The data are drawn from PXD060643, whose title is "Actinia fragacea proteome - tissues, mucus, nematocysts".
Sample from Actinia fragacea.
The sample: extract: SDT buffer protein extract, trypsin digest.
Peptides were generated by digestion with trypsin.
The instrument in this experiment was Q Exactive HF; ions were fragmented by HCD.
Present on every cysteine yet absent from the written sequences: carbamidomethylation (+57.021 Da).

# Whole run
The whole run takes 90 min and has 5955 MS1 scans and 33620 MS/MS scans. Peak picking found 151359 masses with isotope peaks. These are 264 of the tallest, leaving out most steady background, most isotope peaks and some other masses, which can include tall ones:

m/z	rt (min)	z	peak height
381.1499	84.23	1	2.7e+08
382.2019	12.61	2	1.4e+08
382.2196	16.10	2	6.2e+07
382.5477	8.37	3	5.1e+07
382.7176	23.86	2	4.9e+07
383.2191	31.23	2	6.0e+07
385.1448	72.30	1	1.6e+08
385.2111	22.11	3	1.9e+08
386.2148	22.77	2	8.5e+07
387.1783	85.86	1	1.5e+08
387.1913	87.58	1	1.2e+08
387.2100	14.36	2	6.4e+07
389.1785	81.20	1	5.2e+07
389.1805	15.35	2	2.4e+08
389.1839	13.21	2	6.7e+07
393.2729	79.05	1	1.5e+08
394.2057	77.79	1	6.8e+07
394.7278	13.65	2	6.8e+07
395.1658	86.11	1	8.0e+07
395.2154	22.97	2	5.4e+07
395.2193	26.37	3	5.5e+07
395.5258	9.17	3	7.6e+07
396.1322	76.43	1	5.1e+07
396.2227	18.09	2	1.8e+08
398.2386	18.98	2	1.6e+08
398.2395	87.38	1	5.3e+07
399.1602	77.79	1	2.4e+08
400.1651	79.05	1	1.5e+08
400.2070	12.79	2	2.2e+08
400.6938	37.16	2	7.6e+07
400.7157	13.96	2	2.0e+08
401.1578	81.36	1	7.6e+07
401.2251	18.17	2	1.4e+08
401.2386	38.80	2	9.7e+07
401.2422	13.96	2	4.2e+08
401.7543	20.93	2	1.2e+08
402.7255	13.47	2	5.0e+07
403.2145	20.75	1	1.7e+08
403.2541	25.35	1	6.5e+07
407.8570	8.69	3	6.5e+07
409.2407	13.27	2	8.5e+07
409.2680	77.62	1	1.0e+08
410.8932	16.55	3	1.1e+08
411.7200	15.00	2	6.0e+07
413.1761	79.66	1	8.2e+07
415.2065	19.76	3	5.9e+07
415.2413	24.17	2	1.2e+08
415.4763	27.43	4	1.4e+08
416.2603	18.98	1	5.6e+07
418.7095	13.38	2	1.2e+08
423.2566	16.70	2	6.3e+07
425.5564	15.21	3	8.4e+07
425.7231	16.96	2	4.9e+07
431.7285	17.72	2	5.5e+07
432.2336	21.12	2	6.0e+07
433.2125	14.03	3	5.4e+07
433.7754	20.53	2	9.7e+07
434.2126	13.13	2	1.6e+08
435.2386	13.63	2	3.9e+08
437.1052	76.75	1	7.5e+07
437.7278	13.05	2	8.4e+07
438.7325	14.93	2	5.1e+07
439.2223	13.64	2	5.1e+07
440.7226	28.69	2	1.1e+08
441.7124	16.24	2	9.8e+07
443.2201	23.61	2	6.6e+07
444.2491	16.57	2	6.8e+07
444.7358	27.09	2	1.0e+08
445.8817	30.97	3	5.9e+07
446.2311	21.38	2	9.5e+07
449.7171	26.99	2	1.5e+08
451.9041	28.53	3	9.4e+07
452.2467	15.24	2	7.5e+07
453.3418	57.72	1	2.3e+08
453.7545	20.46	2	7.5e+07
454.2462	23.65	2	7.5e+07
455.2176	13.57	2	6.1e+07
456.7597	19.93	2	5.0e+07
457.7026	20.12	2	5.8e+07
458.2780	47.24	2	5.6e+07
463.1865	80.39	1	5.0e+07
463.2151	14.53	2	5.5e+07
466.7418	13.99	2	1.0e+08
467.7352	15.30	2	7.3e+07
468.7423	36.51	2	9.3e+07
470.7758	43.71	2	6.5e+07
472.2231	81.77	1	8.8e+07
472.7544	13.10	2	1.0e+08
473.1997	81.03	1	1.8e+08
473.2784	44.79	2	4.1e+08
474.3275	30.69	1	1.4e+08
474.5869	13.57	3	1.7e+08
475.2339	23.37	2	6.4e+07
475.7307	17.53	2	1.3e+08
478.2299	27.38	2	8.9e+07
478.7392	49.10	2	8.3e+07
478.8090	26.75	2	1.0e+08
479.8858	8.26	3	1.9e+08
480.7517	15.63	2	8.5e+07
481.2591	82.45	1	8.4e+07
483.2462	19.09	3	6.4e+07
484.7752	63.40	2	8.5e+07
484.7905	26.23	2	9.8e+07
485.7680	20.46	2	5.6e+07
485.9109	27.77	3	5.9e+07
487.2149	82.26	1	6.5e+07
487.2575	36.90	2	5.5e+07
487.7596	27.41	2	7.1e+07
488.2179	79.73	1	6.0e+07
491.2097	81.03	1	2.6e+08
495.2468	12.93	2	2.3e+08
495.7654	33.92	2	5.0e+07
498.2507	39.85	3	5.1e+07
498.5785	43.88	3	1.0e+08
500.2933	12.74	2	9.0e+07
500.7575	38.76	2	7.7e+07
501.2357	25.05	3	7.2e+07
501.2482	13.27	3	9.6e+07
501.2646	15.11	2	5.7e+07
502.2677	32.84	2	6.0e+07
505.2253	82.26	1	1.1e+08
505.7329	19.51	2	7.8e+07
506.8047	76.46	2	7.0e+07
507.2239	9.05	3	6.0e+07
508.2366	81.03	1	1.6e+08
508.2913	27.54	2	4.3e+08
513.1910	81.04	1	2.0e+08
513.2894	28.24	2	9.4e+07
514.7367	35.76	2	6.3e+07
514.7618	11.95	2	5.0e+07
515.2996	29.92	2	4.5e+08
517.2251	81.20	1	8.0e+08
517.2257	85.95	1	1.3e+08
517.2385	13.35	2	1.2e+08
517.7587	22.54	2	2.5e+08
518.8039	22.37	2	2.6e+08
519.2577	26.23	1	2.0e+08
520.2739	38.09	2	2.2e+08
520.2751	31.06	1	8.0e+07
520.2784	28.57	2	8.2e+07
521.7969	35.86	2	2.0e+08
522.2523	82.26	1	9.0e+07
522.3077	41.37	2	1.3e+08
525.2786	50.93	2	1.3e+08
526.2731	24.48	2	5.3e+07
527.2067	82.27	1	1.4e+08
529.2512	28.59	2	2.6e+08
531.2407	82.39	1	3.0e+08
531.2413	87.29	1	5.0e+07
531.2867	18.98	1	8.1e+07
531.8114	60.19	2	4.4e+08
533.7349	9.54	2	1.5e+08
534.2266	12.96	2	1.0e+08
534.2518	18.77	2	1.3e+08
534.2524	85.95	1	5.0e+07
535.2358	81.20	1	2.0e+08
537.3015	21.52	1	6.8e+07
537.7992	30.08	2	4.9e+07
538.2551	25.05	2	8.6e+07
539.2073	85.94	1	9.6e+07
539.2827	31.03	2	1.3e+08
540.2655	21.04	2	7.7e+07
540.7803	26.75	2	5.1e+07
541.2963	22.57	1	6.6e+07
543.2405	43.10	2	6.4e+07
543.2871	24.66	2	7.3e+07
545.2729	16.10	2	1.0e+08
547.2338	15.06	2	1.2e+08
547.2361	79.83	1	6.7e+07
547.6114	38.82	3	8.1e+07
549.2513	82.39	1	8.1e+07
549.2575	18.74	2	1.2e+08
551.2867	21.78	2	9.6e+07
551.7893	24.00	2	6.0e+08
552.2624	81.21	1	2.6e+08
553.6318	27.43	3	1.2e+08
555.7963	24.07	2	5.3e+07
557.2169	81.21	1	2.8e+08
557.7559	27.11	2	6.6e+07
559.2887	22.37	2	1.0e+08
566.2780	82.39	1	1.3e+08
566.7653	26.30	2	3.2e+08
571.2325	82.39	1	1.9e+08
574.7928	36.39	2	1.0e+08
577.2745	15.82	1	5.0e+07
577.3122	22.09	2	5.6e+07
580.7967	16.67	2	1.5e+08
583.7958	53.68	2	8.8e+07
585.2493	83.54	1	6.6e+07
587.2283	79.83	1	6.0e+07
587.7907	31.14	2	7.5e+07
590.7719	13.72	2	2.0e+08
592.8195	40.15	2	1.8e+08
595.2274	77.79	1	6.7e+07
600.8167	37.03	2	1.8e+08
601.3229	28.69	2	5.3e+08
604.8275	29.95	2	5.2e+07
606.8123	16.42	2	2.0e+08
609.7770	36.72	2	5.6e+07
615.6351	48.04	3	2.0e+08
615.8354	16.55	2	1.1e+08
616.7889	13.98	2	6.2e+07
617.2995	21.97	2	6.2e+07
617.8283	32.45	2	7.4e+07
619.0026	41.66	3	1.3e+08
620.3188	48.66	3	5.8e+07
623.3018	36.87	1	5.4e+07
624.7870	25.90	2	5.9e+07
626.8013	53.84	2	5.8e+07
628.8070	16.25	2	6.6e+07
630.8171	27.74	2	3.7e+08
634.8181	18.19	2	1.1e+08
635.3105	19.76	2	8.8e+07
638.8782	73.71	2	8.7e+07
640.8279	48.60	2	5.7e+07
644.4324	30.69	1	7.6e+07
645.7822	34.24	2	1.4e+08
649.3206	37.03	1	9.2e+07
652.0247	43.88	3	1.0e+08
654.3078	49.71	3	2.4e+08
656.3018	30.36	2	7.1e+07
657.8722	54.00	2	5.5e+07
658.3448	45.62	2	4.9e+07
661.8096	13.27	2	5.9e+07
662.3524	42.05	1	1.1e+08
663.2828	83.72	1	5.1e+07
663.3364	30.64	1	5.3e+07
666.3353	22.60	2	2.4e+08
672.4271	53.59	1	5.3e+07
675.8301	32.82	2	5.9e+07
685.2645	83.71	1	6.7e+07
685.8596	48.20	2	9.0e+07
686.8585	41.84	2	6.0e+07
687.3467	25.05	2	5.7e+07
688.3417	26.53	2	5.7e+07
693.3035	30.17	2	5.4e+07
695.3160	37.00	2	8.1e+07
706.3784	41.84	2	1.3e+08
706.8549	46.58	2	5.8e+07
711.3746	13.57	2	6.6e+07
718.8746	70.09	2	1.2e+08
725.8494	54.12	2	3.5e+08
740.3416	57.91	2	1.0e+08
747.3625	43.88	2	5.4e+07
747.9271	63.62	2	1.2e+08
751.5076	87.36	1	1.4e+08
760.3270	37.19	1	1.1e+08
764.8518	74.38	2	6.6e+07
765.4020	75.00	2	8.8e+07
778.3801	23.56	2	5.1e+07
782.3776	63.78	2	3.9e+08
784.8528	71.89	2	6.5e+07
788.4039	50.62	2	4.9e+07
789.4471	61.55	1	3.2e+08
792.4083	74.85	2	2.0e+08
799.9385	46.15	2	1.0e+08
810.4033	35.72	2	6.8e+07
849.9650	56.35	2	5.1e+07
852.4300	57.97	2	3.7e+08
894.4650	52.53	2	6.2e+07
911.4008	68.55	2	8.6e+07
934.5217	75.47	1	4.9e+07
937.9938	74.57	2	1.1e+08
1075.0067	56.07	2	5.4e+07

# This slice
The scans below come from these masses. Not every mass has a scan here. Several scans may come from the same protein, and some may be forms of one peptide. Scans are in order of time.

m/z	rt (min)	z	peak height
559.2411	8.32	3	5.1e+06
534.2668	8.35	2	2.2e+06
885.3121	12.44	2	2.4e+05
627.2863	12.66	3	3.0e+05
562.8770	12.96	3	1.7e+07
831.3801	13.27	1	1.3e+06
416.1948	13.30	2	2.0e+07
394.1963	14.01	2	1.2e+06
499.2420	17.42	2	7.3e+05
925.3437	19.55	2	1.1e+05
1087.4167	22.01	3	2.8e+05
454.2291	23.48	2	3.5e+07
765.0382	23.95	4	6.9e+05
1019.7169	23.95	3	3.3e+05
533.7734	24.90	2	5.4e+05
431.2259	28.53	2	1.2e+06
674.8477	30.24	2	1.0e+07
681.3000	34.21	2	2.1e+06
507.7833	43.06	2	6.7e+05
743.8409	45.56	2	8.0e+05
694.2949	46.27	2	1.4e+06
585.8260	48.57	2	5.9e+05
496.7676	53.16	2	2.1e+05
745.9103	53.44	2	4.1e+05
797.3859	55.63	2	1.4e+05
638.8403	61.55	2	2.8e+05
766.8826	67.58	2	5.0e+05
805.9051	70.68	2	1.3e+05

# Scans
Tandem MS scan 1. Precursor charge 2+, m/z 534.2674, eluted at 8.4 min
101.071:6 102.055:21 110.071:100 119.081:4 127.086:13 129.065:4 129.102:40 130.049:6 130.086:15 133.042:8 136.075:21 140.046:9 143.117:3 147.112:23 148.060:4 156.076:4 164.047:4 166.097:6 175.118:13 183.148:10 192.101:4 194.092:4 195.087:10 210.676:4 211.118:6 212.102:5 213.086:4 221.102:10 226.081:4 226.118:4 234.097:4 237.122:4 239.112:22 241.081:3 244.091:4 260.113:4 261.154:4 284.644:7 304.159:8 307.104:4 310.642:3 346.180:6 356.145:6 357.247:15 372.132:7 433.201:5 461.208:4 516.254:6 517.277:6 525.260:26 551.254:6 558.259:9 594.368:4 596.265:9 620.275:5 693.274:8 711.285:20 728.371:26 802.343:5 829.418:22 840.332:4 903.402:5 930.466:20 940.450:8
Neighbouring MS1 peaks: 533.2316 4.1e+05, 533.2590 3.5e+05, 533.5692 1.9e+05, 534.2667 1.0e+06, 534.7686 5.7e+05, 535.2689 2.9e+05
Peak assignments: 147.112 -> y1, 357.247 -> y3, 517.277 -> y4, 728.371 -> y6, 829.418 -> y7, 930.466 -> y8, 239.112 -> b2, 551.254 -> b5, 711.285 -> b6, 356.145 -> b6²⁺, 461.208 -> b8²⁺, 129.102 -> y1-H2O, 130.086 -> y1-NH3, 221.102 -> b2-H2O, 693.274 -> b6-H2O, 903.402 -> b8-H2O, 211.118 -> a2, 525.260 -> parent-H2O²⁺, 212.102 -> PN internal, 372.132 -> PNC internal, 110.071 -> imm(H), 133.042 -> imm(C(cam))
Possible peptides:
* HTTPNCPIK [confident]
Protein: Uncharacterized protein LOC116305672 (LOC116305672, A0A6P8IWP5, Actinia tenebrosa)

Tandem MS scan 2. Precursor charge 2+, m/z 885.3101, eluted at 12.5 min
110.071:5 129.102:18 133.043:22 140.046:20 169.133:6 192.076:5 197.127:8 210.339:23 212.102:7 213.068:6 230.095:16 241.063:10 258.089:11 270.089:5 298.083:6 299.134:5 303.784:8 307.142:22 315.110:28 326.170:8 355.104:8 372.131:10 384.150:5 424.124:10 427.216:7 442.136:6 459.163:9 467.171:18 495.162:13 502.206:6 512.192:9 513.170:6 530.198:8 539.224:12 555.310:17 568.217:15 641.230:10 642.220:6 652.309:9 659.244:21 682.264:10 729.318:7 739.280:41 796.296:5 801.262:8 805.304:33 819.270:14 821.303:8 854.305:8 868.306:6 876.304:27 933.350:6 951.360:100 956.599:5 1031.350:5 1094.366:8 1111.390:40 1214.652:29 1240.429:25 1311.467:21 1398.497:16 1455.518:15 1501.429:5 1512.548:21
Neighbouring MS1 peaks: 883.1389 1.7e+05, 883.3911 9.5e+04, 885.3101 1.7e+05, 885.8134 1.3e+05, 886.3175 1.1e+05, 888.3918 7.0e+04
Peak assignments: 307.142 -> y2, 467.171 -> y3, 568.217 -> y4, 682.264 -> y5, 739.280 -> y6, 854.305 -> y7, 951.360 -> y8, 1111.390 -> y9, 1240.429 -> y10, 1311.467 -> y11, 1398.497 -> y12, 1455.518 -> y13, 1512.548 -> y14, 805.304 -> y15²⁺, 258.089 -> b2, 315.110 -> b3, 372.131 -> b4, 459.163 -> b5, 530.198 -> b6, 659.244 -> b7, 819.270 -> b8, 1031.350 -> b10, 129.102 -> y1-H2O, 933.350 -> y8-H2O, 1094.366 -> y9-NH3, 796.296 -> y15-H2O²⁺, 512.192 -> b6-H2O, 641.230 -> b7-H2O, 801.262 -> b8-H2O, 133.043 -> a1, 230.095 -> a2, 502.206 -> a6, 876.304 -> parent-H2O²⁺, 212.102 -> PGG internal, 299.134 -> PGGS internal, 384.150 -> PDGN internal
Possible peptides:
* CPGGSAECPDGNTCCK [probable]
Protein: Progranulin-like (LOC116298313, A0A6P8IC93, Actinia tenebrosa)

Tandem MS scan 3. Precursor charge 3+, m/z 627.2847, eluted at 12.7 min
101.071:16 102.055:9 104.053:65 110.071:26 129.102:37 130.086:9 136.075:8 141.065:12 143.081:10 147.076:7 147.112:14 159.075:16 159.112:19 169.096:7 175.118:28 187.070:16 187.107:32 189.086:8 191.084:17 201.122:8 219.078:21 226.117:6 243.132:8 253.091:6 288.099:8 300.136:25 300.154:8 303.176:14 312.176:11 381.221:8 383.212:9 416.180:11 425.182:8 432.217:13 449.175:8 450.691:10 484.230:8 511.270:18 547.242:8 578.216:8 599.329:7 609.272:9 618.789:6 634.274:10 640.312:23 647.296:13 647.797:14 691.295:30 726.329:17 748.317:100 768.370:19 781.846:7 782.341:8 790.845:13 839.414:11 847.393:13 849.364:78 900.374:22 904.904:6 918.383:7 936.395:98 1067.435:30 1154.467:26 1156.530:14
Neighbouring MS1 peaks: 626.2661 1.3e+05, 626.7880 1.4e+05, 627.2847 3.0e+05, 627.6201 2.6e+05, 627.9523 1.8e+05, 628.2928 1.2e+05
Peak assignments: 175.118 -> y1, 312.176 -> y2, 383.212 -> y3, 511.270 -> y4, 640.312 -> y5, 768.370 -> y6, 839.414 -> y7, 1156.530 -> y10, 647.296 -> y11²⁺, 726.329 -> y13²⁺, 790.845 -> y14²⁺, 847.393 -> y15²⁺, 904.904 -> y16²⁺, 187.070 -> b2, 300.154 -> b3, 781.846 -> y14-H2O²⁺, 782.341 -> y14-NH3²⁺, 159.075 -> a2, 101.071 -> imm(Q), 102.055 -> imm(E), 110.071 -> imm(H), 647.797 -> y11²⁺+i
Possible peptides:
* ADLESAHDTTAQEQAHR [confident]
Protein: Trichohyalin-like (LOC116293435, A0A6P8HLV7, Actinia tenebrosa)

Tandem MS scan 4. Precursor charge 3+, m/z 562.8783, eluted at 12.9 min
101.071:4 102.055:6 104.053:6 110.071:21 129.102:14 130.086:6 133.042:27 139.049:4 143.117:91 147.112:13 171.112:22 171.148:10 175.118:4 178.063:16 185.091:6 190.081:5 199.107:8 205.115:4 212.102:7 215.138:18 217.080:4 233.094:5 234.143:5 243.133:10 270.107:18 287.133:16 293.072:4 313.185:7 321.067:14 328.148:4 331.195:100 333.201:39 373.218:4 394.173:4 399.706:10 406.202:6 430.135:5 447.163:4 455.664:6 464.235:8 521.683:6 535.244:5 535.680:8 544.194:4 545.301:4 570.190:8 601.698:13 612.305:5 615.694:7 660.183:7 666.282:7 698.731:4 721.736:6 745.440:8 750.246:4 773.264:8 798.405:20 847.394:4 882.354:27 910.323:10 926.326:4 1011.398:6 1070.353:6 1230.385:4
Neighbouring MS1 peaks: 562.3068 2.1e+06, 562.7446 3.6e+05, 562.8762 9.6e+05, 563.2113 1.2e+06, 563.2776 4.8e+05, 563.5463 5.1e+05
Peak assignments: 190.081 -> y2, 287.133 -> y3, 447.163 -> y4, 171.112 -> b2, 270.107 -> y3-NH3, 430.135 -> y4-NH3, 750.246 -> y12-NH3²⁺, 143.117 -> a2, 110.071 -> imm(H), 133.042 -> imm(C(cam))
Possible peptides:
* AVCCSDHIHCCPNG [possible]
Protein: Progranulin-like (LOC116298313, A0A6P8IC93, Actinia tenebrosa), if the peptide is right

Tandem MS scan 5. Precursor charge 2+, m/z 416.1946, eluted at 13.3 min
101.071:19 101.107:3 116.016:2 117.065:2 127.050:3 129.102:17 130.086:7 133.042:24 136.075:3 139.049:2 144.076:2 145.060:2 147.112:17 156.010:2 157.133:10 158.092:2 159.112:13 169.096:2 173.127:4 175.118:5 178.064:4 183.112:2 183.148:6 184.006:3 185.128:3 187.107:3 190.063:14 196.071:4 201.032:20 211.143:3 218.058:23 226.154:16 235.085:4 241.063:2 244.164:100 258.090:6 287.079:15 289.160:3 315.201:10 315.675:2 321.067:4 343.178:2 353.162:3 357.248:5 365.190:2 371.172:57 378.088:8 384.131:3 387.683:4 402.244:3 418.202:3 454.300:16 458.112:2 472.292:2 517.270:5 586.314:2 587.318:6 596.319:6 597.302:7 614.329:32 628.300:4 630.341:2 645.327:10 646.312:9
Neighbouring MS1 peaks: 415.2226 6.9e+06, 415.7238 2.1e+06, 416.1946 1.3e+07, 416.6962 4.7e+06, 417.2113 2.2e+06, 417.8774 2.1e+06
Peak assignments: 147.112 -> y1, 244.164 -> y2, 357.248 -> y3, 454.300 -> y4, 614.329 -> y5, 387.683 -> y6²⁺, 218.058 -> b2, 378.088 -> b3, 129.102 -> y1-H2O, 130.086 -> y1-NH3, 226.154 -> y2-H2O, 597.302 -> y5-NH3, 190.063 -> a2, 183.148 -> PL-CO internal, 211.143 -> PL internal, 258.090 -> CP internal, 321.067 -> CC internal, 371.172 -> CPL internal, 101.107 -> imm(K), 133.042 -> imm(C(cam))
Possible peptides:
* GCCPLPK [confident]
Protein: Progranulin-like (LOC116298313, A0A6P8IC93, Actinia tenebrosa)

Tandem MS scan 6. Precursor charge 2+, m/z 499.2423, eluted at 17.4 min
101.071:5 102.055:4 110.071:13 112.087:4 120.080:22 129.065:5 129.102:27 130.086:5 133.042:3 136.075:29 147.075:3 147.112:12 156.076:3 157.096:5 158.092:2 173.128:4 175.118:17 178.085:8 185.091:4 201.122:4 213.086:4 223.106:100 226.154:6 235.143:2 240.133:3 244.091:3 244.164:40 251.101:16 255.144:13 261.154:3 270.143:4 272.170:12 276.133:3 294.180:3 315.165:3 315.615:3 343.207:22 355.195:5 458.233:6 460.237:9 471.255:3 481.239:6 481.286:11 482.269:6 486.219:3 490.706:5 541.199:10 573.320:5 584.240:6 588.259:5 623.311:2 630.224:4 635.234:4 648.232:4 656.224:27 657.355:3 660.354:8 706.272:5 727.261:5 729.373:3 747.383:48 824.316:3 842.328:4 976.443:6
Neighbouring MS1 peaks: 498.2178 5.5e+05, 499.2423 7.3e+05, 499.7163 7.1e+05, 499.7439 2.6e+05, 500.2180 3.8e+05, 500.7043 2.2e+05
Peak assignments: 147.112 -> y1, 244.164 -> y2, 460.237 -> y4, 573.320 -> y5, 660.354 -> y6, 747.383 -> y7, 251.101 -> b2, 129.102 -> y1-H2O, 130.086 -> y1-NH3, 226.154 -> y2-H2O, 355.195 -> y3-H2O, 729.373 -> y7-H2O, 223.106 -> a2, 173.128 -> SI-CO internal, 201.122 -> SI internal, 102.055 -> imm(E), 136.075 -> imm(Y)
Possible peptides:
* SYSSISEPK [confident]
Protein: Uncharacterized protein LOC116305672 (LOC116305672, A0A6P8IWP5, Actinia tenebrosa)

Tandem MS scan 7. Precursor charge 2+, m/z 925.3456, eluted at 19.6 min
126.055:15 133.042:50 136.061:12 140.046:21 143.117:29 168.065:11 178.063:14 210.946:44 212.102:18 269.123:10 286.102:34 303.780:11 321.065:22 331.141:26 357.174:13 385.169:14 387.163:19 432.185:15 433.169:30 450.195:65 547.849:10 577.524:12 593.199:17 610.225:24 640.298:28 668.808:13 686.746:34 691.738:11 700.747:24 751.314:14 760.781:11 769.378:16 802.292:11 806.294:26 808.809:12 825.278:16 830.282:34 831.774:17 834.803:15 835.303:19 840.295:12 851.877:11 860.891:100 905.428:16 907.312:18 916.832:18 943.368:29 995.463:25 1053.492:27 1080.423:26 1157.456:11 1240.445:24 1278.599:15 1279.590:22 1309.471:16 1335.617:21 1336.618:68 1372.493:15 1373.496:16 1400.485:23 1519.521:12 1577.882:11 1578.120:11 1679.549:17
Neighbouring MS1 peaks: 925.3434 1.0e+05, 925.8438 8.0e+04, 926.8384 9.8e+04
Peak assignments: 450.195 -> y4, 610.225 -> y5, 907.312 -> y7, 1157.456 -> y9, 840.295 -> y13²⁺, 331.141 -> b3, 830.282 -> b7, 943.368 -> b8, 1080.423 -> b9, 1240.445 -> b10, 1400.485 -> b11, 700.747 -> b11²⁺, 806.294 -> b13²⁺, 834.803 -> b14²⁺, 432.185 -> y4-H2O, 433.169 -> y4-NH3, 593.199 -> y5-NH3, 831.774 -> y13-NH3²⁺, 691.738 -> b11-H2O²⁺, 143.117 -> a2, 802.292 -> a7, 1372.493 -> a11, 916.832 -> parent-NH3²⁺, 269.123 -> PNG internal, 133.042 -> imm(C(cam)), 835.303 -> b14²⁺+i, 1373.496 -> a11+i
Possible peptides:
* AVCCSDHIHCCPNGY [confident]
Protein: Progranulin-like (LOC116298313, A0A6P8IC93, Actinia tenebrosa)

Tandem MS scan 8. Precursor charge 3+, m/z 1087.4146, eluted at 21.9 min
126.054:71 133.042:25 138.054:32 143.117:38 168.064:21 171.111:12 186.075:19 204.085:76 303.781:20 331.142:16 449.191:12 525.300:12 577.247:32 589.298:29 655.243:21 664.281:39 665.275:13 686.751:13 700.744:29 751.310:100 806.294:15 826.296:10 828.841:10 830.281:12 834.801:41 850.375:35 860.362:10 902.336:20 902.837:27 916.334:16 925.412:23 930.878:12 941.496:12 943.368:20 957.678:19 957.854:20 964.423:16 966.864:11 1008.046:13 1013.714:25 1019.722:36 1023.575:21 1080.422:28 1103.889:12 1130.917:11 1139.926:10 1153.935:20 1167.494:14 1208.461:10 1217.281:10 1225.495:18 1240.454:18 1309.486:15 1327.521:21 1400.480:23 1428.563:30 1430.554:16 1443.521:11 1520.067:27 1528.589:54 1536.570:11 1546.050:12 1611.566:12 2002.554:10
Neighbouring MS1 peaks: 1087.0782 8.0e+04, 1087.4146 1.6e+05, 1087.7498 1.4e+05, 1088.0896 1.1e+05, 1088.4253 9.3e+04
Peak assignments: 449.191 -> y3, 577.247 -> y5, 664.281 -> y6, 751.310 -> y7, 850.375 -> y8, 171.111 -> b2, 331.142 -> b3, 830.281 -> b7, 943.368 -> b8, 1080.422 -> b9, 1240.454 -> b10, 1400.480 -> b11, 700.744 -> b11²⁺, 1611.566 -> b13, 806.294 -> b13²⁺, 834.801 -> b14²⁺, 916.334 -> b15²⁺, 966.864 -> b16²⁺, 1153.935 -> b19²⁺, 1208.461 -> y11-H2O, 1428.563 -> y13-H2O, 826.296 -> b14-NH3²⁺, 957.854 -> b16-H2O²⁺, 143.117 -> a2, 138.054 -> oxonium HexNAc fragment, 168.064 -> oxonium HexNAc-2H2O, 186.075 -> oxonium HexNAc-H2O, 204.085 -> oxonium HexNAc, 1019.722 -> Y0³⁺, 133.042 -> imm(C(cam))
Possible peptides:
* AVCCSDHIHCCPNGYTCDVSSGACNR + O-linked sugar of composition HexNAc1 (+203.079 Da) (site open) [probable]
Protein: Progranulin-like (LOC116298313, A0A6P8IC93, Actinia tenebrosa)

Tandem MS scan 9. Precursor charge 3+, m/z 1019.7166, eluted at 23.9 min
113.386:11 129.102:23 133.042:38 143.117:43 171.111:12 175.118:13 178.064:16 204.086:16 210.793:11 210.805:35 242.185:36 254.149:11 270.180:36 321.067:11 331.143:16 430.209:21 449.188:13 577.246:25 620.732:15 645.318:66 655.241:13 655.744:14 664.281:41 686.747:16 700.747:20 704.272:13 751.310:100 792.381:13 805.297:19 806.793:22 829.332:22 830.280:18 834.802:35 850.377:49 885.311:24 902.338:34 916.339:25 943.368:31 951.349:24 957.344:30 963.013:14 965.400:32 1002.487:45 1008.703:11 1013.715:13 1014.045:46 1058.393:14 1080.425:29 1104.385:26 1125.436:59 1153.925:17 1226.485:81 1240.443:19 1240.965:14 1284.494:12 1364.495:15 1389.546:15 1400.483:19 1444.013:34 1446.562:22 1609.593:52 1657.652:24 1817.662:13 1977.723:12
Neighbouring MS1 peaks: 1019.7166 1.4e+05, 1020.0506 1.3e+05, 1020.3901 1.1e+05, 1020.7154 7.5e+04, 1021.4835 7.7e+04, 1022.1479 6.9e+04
Compared with scan 7, the neutral mass is about 1207.45 Da heavier. The peaks in common include that scan's b3, b7, b8, b9, b10, b11, b11²⁺ and b14²⁺. Moved by the same mass, divided by the ion's charge: scan 7's y4 to 1657.652 (y15 here), y5 to 1817.662 (y16 here), y13²⁺ to 1444.013 (y24²⁺ here).
Peak assignments: 175.118 -> y1, 449.188 -> y3, 577.246 -> y5, 664.281 -> y6, 751.310 -> y7, 850.377 -> y8, 965.400 -> y9, 1125.436 -> y10, 1226.485 -> y11, 1389.546 -> y12, 1446.562 -> y13, 1657.652 -> y15, 829.332 -> y15²⁺, 1817.662 -> y16, 1977.723 -> y17, 1444.013 -> y24²⁺, 963.013 -> y24³⁺, 171.111 -> b2, 331.143 -> b3, 830.280 -> b7, 943.368 -> b8, 1080.425 -> b9, 1240.443 -> b10, 620.732 -> b10²⁺, 1400.483 -> b11, 700.747 -> b11²⁺, 834.802 -> b14²⁺, 916.339 -> b15²⁺, 1104.385 -> b18²⁺, 1153.925 -> b19²⁺, 1240.965 -> b21²⁺, 143.117 -> a2, 1013.715 -> parent-H2O³⁺, 1014.045 -> parent-NH3³⁺, 321.067 -> CC internal, 133.042 -> imm(C(cam))
Possible peptides:
* AVCCSDHIHCCPNGYTCDVSSGACNR [confident]
Protein: Progranulin-like (LOC116298313, A0A6P8IC93, Actinia tenebrosa)

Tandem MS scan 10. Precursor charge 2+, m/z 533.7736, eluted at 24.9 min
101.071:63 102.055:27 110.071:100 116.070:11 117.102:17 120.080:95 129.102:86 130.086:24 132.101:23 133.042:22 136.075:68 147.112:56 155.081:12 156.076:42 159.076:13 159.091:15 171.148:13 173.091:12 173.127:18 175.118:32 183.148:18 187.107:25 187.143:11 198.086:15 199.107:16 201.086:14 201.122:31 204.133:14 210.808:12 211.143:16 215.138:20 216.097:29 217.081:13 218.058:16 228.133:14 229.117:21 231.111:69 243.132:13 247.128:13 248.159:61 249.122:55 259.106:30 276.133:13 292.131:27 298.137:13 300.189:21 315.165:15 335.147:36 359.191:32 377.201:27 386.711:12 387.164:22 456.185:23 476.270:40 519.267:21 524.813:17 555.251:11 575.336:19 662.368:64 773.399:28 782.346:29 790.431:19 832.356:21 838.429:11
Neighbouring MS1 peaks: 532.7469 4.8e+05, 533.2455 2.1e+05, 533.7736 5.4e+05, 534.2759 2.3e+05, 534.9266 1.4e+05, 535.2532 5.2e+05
Peak assignments: 147.112 -> y1, 248.159 -> y2, 377.201 -> y3, 476.270 -> y4, 575.336 -> y5, 662.368 -> y6, 790.431 -> y7, 129.102 -> y1-H2O, 130.086 -> y1-NH3, 359.191 -> y3-H2O, 773.399 -> y7-NH3, 386.711 -> y7-H2O²⁺, 259.106 -> b2-H2O, 387.164 -> b3-H2O, 102.055 -> a1, 249.122 -> a2, 315.165 -> QSV internal, 101.071 -> imm(Q), 120.080 -> imm(F)
Possible peptides:
* EFQSVVETK [confident]
Protein: Trichohyalin-like (LOC116293435, A0A6P8HLV7, Actinia tenebrosa)

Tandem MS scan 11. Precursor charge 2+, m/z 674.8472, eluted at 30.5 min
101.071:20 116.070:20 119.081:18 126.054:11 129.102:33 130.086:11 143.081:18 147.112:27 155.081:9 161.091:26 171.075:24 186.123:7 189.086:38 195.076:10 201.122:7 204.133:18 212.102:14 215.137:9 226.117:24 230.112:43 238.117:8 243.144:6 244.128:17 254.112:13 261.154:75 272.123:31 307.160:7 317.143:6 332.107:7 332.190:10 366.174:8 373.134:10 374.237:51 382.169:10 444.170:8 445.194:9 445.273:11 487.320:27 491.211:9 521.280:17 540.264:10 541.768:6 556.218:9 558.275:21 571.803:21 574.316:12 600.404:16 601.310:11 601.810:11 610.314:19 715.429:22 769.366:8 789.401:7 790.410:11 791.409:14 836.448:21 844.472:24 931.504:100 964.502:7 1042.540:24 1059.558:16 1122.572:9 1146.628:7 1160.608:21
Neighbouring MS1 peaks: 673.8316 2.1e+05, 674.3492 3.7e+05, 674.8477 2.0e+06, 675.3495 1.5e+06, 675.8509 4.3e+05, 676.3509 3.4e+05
Peak assignments: 147.112 -> y1, 261.154 -> y2, 374.237 -> y3, 487.320 -> y4, 600.404 -> y5, 715.429 -> y6, 844.472 -> y7, 931.504 -> y8, 1059.558 -> y9, 1160.608 -> y10, 189.086 -> b2, 129.102 -> y1-H2O, 130.086 -> y1-NH3, 243.144 -> y2-H2O, 244.128 -> y2-NH3, 1042.540 -> y9-NH3, 521.280 -> y9-H2O²⁺, 571.803 -> y10-H2O²⁺, 171.075 -> b2-H2O, 272.123 -> b3-H2O, 161.091 -> a2, 212.102 -> TQ-H2O internal, 230.112 -> TQ internal, 317.143 -> TQS internal, 332.107 -> SED internal, 445.194 -> SEDL internal, 101.071 -> imm(Q)
Possible peptides:
* STTQSEDLLINK [confident]
Protein: aldehyde dehydrogenase (NAD(+)) (LOC116299278, A0A6P8I715, Actinia tenebrosa)

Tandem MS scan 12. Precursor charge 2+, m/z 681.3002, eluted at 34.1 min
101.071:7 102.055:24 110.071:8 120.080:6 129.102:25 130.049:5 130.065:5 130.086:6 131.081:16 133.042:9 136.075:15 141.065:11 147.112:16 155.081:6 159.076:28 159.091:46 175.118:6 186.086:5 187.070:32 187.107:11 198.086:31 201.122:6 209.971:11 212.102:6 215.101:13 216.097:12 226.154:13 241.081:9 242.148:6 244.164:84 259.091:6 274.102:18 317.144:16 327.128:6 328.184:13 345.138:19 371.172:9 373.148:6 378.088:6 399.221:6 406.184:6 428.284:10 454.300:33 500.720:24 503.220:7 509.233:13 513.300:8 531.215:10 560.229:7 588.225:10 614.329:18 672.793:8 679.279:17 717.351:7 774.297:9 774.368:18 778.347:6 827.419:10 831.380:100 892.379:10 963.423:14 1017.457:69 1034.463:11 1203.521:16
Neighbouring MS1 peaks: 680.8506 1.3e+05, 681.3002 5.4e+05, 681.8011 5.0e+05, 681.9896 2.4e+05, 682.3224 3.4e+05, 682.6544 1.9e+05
Compared with scan 5, the neutral mass is about 530.21 Da heavier. The peaks in common include scan 5's y1, y2, y4 and y5.
Peak assignments: 147.112 -> y1, 244.164 -> y2, 454.300 -> y4, 614.329 -> y5, 831.380 -> y7, 1017.457 -> y8, 509.233 -> y8²⁺, 1203.521 -> y10, 159.076 -> b2, 216.097 -> b3, 345.138 -> b4, 531.215 -> b5, 129.102 -> y1-H2O, 130.086 -> y1-NH3, 226.154 -> y2-H2O, 500.720 -> y8-NH3²⁺, 141.065 -> b2-H2O, 198.086 -> b3-H2O, 327.128 -> b4-H2O, 131.081 -> a2, 317.144 -> a4, 503.220 -> a5, 187.070 -> GE internal, 274.102 -> SGE internal, 371.172 -> CPL internal, 373.148 -> GEW internal, 378.088 -> GCC internal, 102.055 -> imm(E), 133.042 -> imm(C(cam)), 159.091 -> imm(W)
Possible peptides:
* ASGEWGCCPLPK [confident]
Protein: Progranulin-like (LOC116298313, A0A6P8IC93, Actinia tenebrosa)

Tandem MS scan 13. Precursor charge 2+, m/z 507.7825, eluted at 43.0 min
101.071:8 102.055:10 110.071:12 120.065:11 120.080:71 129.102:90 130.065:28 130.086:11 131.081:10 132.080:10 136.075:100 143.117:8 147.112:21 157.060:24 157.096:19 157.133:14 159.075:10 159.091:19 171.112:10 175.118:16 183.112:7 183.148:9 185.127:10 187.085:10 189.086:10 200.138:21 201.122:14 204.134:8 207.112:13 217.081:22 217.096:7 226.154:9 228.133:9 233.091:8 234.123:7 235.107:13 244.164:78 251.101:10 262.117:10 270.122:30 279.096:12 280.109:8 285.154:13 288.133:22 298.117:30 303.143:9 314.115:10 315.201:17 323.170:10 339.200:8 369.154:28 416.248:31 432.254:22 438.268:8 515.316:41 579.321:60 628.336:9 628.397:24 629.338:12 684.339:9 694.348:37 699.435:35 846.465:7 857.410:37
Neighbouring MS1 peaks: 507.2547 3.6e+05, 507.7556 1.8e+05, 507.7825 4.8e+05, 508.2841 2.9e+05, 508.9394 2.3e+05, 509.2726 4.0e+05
Peak assignments: 147.112 -> y1, 244.164 -> y2, 315.201 -> y3, 416.248 -> y4, 515.316 -> y5, 628.397 -> y6, 699.435 -> y7, 129.102 -> y1-H2O, 130.086 -> y1-NH3, 226.154 -> y2-H2O, 298.117 -> b2-H2O, 369.154 -> b3-H2O, 102.055 -> a1, 288.133 -> a2, 159.091 -> imm(W)
Possible peptides:
* EWALVTAPK [confident]
Protein: aldehyde dehydrogenase (NAD(+)) (LOC116299278, A0A6P8I715, Actinia tenebrosa)

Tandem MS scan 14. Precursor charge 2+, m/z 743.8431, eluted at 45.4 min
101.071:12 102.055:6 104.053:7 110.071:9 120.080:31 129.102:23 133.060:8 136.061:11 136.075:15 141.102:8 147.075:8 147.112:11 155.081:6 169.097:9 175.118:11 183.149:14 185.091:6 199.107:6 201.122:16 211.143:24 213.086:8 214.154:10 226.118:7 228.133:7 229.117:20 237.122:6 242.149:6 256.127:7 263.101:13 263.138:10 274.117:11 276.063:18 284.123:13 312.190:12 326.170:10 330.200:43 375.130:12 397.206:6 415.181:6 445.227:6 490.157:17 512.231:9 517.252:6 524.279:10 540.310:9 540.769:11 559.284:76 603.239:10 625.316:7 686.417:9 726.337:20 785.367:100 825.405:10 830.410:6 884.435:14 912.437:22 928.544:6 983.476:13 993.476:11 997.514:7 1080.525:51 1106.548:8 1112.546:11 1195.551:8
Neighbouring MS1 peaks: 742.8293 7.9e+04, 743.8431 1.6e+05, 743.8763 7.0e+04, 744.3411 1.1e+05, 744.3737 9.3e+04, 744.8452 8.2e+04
Peak assignments: 175.118 -> y1, 517.252 -> y5, 785.367 -> y8, 884.435 -> y9, 997.514 -> y10, 1112.546 -> y11, 276.063 -> b2, 375.130 -> b3, 490.157 -> b4, 603.239 -> b5, 104.053 -> imm(M)
Possible peptides:
* DCVDLVPGNPGMGR [confident]
Protein: Uncharacterized protein LOC116296722 (LOC116296722, A0A6P8HZ03, Actinia tenebrosa)

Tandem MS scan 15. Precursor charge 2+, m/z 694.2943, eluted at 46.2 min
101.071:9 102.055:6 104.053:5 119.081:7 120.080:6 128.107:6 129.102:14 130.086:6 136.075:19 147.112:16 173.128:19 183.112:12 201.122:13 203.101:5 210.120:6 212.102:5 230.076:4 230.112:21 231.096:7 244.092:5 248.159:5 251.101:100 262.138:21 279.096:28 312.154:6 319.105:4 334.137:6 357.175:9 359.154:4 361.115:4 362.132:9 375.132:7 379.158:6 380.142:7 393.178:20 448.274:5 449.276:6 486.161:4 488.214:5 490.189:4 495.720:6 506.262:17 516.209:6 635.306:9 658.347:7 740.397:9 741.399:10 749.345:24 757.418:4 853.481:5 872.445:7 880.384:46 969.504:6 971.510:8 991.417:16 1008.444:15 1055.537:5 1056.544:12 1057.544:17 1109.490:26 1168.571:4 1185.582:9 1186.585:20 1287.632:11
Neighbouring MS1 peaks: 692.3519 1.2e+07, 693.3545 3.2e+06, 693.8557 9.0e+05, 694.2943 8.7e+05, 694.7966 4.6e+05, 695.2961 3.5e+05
Peak assignments: 147.112 -> y1, 262.138 -> y2, 393.178 -> y3, 506.262 -> y4, 635.306 -> y5, 749.345 -> y6, 880.384 -> y7, 1008.444 -> y8, 1109.490 -> y9, 279.096 -> b2, 380.142 -> b3, 129.102 -> y1-H2O, 130.086 -> y1-NH3, 991.417 -> y8-NH3, 495.720 -> y8-H2O²⁺, 362.132 -> b3-H2O, 490.189 -> b4-H2O, 251.101 -> a2, 212.102 -> TQ-H2O internal, 230.112 -> TQ internal, 244.092 -> NE internal, 357.175 -> NEL internal, 375.132 -> MNE internal, 488.214 -> MNEL internal, 101.071 -> imm(Q), 102.055 -> imm(E), 104.053 -> imm(M), 136.075 -> imm(Y)
Possible peptides:
* DYTQMNELMDK [confident]
Protein: Glutathione peroxidase (LOC116294569, A0A6P8HZM0, Actinia tenebrosa)

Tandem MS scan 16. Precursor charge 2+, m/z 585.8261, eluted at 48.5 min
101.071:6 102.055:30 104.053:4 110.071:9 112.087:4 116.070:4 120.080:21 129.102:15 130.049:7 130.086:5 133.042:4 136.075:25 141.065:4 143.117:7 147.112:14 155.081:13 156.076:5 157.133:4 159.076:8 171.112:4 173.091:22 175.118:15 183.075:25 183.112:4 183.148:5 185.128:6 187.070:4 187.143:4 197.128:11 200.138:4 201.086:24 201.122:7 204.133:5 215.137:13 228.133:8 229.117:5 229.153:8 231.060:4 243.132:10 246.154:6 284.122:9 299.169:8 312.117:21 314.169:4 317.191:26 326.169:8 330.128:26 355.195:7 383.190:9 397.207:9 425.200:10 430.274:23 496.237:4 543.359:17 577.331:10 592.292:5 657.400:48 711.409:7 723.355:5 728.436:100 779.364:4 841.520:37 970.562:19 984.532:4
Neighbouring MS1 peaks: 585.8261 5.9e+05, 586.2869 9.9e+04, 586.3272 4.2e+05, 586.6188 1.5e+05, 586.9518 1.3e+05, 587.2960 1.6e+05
Peak assignments: 175.118 -> y1, 246.154 -> y2, 317.191 -> y3, 430.274 -> y4, 543.359 -> y5, 657.400 -> y6, 728.436 -> y7, 841.520 -> y8, 970.562 -> y9, 201.086 -> b2, 330.128 -> b3, 711.409 -> y7-NH3, 183.075 -> b2-H2O, 312.117 -> b3-H2O, 425.200 -> b4-H2O, 496.237 -> b5-H2O, 723.355 -> b7-H2O, 102.055 -> a1, 173.091 -> a2, 157.133 -> IA-CO internal, 185.128 -> IA internal, 200.138 -> NL-CO internal, 215.137 -> EI-CO internal, 228.133 -> NL internal, 243.132 -> EI internal, 299.169 -> IAN internal, 314.169 -> AEI internal, 112.087 -> imm(R-NH3)
Possible peptides:
* EAEIANLIAAR [confident]
Protein: Trichohyalin-like (LOC116293435, A0A6P8HLV7, Actinia tenebrosa)

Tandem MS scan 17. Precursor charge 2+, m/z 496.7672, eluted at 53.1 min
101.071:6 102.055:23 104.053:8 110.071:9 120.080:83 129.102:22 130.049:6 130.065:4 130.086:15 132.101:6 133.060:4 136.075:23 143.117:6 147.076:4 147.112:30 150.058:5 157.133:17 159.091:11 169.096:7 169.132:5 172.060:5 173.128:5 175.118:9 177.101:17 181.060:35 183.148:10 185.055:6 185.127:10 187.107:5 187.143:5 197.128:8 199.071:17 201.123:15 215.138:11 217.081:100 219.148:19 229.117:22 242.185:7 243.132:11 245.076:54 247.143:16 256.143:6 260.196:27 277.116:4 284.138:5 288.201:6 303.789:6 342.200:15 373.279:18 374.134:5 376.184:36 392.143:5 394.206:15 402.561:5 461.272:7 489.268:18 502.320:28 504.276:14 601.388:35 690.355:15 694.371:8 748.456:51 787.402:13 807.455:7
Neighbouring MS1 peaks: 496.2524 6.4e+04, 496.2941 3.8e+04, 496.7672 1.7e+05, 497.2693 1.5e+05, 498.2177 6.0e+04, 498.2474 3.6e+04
Peak assignments: 147.112 -> y1, 260.196 -> y2, 373.279 -> y3, 502.320 -> y4, 601.388 -> y5, 748.456 -> y6, 245.076 -> b2, 392.143 -> b3, 129.102 -> y1-H2O, 130.086 -> y1-NH3, 242.185 -> y2-H2O, 374.134 -> b3-H2O, 217.081 -> a2, 201.123 -> VE-CO internal, 215.138 -> EI-CO internal, 219.148 -> FV-CO internal, 229.117 -> VE internal, 243.132 -> EI internal, 247.143 -> FV internal, 277.116 -> EF internal, 342.200 -> VEI internal, 376.184 -> EFV internal, 489.268 -> FVEI internal, 102.055 -> imm(E), 120.080 -> imm(F)
Possible peptides:
* DEFVEILK [probable]
Protein: Trichohyalin-like (LOC116293435, A0A6P8HLV7, Actinia tenebrosa)

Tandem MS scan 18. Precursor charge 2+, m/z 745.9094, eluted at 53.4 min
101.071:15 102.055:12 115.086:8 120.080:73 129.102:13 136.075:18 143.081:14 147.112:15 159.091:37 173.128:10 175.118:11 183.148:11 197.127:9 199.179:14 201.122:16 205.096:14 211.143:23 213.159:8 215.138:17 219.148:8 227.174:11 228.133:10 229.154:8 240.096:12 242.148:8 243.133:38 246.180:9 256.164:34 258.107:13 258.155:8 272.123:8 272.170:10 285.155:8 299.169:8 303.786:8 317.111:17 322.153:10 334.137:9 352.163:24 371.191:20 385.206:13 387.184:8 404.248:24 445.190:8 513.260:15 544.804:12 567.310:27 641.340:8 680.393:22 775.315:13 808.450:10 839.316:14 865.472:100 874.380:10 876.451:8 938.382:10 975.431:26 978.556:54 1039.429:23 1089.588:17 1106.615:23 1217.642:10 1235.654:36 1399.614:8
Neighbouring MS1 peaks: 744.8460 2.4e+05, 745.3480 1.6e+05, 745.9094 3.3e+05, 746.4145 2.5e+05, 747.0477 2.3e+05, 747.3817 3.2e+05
Peak assignments: 147.112 -> y1, 246.180 -> y2, 404.248 -> y4, 567.310 -> y5, 680.393 -> y6, 808.450 -> y7, 865.472 -> y8, 978.556 -> y9, 1106.615 -> y10, 1235.654 -> y11, 143.081 -> b2, 256.164 -> b3, 385.206 -> b4, 513.260 -> b5, 129.102 -> y1-H2O, 229.154 -> y2-NH3, 1089.588 -> y10-NH3, 544.804 -> y10-H2O²⁺, 1217.642 -> y11-H2O, 115.086 -> a2, 173.128 -> TV-CO internal, 201.122 -> TV internal, 215.138 -> IE-CO internal, 240.096 -> EQ-H2O internal, 242.148 -> QL internal, 243.133 -> IE internal, 258.107 -> EQ internal, 299.169 -> QLG internal, 371.191 -> IEQ internal, 101.071 -> imm(Q), 102.055 -> imm(E), 136.075 -> imm(Y)
Possible peptides:
* AAIEQLGQLYGTVK [confident]
Protein: Uncharacterized protein LOC116290565 (LOC116290565, A0A6P8HLJ6, Actinia tenebrosa)

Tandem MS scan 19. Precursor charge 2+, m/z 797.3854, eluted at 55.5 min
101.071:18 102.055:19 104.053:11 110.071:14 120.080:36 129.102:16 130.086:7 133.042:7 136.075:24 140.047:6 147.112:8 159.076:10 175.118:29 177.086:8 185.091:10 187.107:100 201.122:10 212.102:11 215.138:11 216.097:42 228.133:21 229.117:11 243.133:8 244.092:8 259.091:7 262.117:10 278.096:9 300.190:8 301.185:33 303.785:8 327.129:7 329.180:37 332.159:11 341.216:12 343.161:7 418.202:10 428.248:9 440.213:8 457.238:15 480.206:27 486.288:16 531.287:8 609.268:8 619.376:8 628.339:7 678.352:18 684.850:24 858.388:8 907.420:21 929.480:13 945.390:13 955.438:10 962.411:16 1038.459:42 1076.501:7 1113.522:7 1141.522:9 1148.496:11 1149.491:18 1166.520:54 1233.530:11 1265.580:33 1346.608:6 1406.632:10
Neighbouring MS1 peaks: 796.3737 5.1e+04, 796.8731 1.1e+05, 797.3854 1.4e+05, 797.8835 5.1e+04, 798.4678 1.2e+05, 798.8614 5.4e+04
Peak assignments: 175.118 -> y1, 418.202 -> y3, 531.287 -> y4, 678.352 -> y5, 907.420 -> y7, 1038.459 -> y8, 1166.520 -> y9, 1265.580 -> y10, 159.076 -> b2, 216.097 -> b3, 329.180 -> b4, 428.248 -> b5, 1149.491 -> y9-NH3, 301.185 -> a4, 228.133 -> GGL internal, 341.216 -> LVQ internal, 101.071 -> imm(Q), 104.053 -> imm(M), 120.080 -> imm(F)
Possible peptides:
* TGGLVQMNDFIQDR [confident]
Protein: Telomere length and silencing protein 1 homolog (LOC116293798, A0A6P8HL62, Actinia tenebrosa)

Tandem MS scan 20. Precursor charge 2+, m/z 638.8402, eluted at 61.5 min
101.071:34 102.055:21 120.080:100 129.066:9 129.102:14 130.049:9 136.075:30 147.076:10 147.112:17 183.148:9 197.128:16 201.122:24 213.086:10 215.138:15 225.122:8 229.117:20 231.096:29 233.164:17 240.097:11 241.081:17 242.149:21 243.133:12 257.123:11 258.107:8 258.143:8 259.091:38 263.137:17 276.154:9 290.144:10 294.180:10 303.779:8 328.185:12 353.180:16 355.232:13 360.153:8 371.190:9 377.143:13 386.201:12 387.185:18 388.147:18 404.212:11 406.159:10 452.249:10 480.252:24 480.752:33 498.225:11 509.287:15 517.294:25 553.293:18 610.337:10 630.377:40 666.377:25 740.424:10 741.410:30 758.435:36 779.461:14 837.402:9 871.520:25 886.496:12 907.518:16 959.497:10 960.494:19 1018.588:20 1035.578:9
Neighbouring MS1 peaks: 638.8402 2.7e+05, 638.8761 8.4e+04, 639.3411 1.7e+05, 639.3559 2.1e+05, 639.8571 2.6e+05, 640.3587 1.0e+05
Peak assignments: 147.112 -> y1, 276.154 -> y2, 404.212 -> y3, 517.294 -> y4, 630.377 -> y5, 758.435 -> y6, 871.520 -> y7, 1018.588 -> y8, 259.091 -> b2, 406.159 -> b3, 129.102 -> y1-H2O, 258.143 -> y2-H2O, 386.201 -> y3-H2O, 387.185 -> y3-NH3, 740.424 -> y6-H2O, 741.410 -> y6-NH3, 241.081 -> b2-H2O, 388.147 -> b3-H2O, 102.055 -> a1, 231.096 -> a2, 240.097 -> QE-H2O internal, 242.149 -> LQ internal, 258.107 -> QE internal, 353.180 -> LQE-H2O internal, 355.232 -> LQL internal, 371.190 -> LQE internal, 101.071 -> imm(Q), 120.080 -> imm(F)
Possible peptides:
* EEFLQLLQEK [confident]
Protein: Trichohyalin-like (LOC116293435, A0A6P8HLV7, Actinia tenebrosa)

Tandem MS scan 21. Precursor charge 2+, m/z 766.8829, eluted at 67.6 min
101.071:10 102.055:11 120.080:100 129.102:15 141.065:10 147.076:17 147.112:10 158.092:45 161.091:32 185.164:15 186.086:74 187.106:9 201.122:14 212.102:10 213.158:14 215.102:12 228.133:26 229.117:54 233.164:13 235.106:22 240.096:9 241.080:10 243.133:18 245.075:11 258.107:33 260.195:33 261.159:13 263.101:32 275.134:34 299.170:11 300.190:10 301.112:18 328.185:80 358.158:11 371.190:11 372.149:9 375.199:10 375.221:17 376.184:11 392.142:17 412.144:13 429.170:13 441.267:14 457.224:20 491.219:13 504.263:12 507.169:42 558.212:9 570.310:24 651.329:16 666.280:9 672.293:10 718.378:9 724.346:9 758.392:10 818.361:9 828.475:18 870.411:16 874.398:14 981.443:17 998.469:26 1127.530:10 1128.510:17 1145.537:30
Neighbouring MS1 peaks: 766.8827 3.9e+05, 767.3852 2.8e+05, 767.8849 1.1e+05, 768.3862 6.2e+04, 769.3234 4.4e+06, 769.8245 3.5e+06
Peak assignments: no ion series assigned
Possible peptides: no peptide assigned

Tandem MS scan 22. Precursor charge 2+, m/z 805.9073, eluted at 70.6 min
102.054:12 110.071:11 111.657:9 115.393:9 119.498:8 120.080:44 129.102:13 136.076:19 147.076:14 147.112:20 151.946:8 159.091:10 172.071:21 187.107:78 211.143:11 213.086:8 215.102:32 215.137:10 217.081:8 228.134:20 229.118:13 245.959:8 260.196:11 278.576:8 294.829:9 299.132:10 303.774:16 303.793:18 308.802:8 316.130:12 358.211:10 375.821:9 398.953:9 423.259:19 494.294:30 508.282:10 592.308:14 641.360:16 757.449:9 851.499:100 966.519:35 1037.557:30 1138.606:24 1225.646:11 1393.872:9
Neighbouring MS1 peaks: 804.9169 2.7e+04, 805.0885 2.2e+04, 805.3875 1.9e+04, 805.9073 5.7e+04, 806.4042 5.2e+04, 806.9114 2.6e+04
Peak assignments: 147.112 -> y1, 260.196 -> y2, 423.259 -> y3, 494.294 -> y4, 641.360 -> y5, 851.499 -> y7, 966.519 -> y8, 1037.557 -> y9, 1138.606 -> y10, 1225.646 -> y11, 215.102 -> b2, 129.102 -> y1-H2O, 187.107 -> a2, 172.071 -> NG internal, 211.143 -> PL internal, 213.086 -> DP internal, 358.211 -> PLF internal, 592.308 -> PLFAY internal, 120.080 -> imm(F), 136.076 -> imm(Y)
Possible peptides:
* DVNGSTADPLFAYLK [confident]
Protein: Glutathione peroxidase (LOC116294569, A0A6P8HZM0, Actinia tenebrosa)

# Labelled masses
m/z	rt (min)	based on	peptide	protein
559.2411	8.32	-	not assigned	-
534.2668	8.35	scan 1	HTTPNCPIK	Uncharacterized protein LOC116305672 (A0A6P8IWP5)
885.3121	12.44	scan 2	CPGGSAECPDGNTCCK	Progranulin-like (A0A6P8IC93)
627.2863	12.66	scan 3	ADLESAHDTTAQEQAHR	Trichohyalin-like (A0A6P8HLV7)
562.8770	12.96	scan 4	AVCCSDHIHCCPNG (uncertain)	Progranulin-like (A0A6P8IC93), if the peptide is right
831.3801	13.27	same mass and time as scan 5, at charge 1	GCCPLPK	Progranulin-like (A0A6P8IC93)
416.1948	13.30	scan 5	GCCPLPK	Progranulin-like (A0A6P8IC93)
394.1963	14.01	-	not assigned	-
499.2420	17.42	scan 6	SYSSISEPK	Uncharacterized protein LOC116305672 (A0A6P8IWP5)
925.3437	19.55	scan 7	AVCCSDHIHCCPNGY	Progranulin-like (A0A6P8IC93)
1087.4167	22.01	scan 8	AVCCSDHIHCCPNGYTCDVSSGACNR, carrying O-linked sugar of composition HexNAc1 (+203.079 Da) at an undetermined site	Progranulin-like (A0A6P8IC93)
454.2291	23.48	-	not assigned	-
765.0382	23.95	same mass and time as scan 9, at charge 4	AVCCSDHIHCCPNGYTCDVSSGACNR	Progranulin-like (A0A6P8IC93)
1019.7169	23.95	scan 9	AVCCSDHIHCCPNGYTCDVSSGACNR	Progranulin-like (A0A6P8IC93)
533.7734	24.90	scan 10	EFQSVVETK	Trichohyalin-like (A0A6P8HLV7)
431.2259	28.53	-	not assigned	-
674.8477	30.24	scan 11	STTQSEDLLINK	aldehyde dehydrogenase (NAD(+)) (A0A6P8I715)
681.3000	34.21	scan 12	ASGEWGCCPLPK	Progranulin-like (A0A6P8IC93)
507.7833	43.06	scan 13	EWALVTAPK	aldehyde dehydrogenase (NAD(+)) (A0A6P8I715)
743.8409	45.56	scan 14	DCVDLVPGNPGMGR	Uncharacterized protein LOC116296722 (A0A6P8HZ03)
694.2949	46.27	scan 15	DYTQMNELMDK	Glutathione peroxidase (A0A6P8HZM0)
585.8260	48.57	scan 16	EAEIANLIAAR	Trichohyalin-like (A0A6P8HLV7)
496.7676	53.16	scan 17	DEFVEILK	Trichohyalin-like (A0A6P8HLV7)
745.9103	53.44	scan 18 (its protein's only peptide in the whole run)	AAIEQLGQLYGTVK	Uncharacterized protein LOC116290565 (A0A6P8HLJ6) (rests on one peptide)
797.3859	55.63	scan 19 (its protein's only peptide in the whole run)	TGGLVQMNDFIQDR	Telomere length and silencing protein 1 homolog (A0A6P8HL62) (rests on one peptide)
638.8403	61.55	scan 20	EEFLQLLQEK	Trichohyalin-like (A0A6P8HLV7)
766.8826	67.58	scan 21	not assigned	-
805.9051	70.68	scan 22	DVNGSTADPLFAYLK	Glutathione peroxidase (A0A6P8HZM0)

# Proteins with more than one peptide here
- Scans 1 and 6: 2 peptides of Uncharacterized protein LOC116305672 (LOC116305672, A0A6P8IWP5, Actinia tenebrosa). These scans cover residues 239-247 and 487-495 of its 765 residues.
- Scans 2, 5, 7, 8, 9 and 12: 5 peptides of Progranulin-like (LOC116298313, A0A6P8IC93, Actinia tenebrosa). These scans cover residues 125-140 and 142-179 of its 437 residues. Scan 4 may belong here too.
- Scans 3, 10, 16, 17 and 20: 5 peptides of Trichohyalin-like (LOC116293435, A0A6P8HLV7, Actinia tenebrosa). These scans cover residues 399-409, 787-795, 2232-2248, 2850-2857 and 2902-2911 of its 3318 residues.
- Scans 11 and 13: 2 peptides of aldehyde dehydrogenase (NAD(+)) (LOC116299278, A0A6P8I715, Actinia tenebrosa). These scans cover residues 28-39 and 104-112 of its 542 residues.
- Scans 15 and 22: 2 peptides of Glutathione peroxidase (LOC116294569, A0A6P8HZM0, Actinia tenebrosa). These scans cover residues 70-80 and 131-145 of its 215 residues.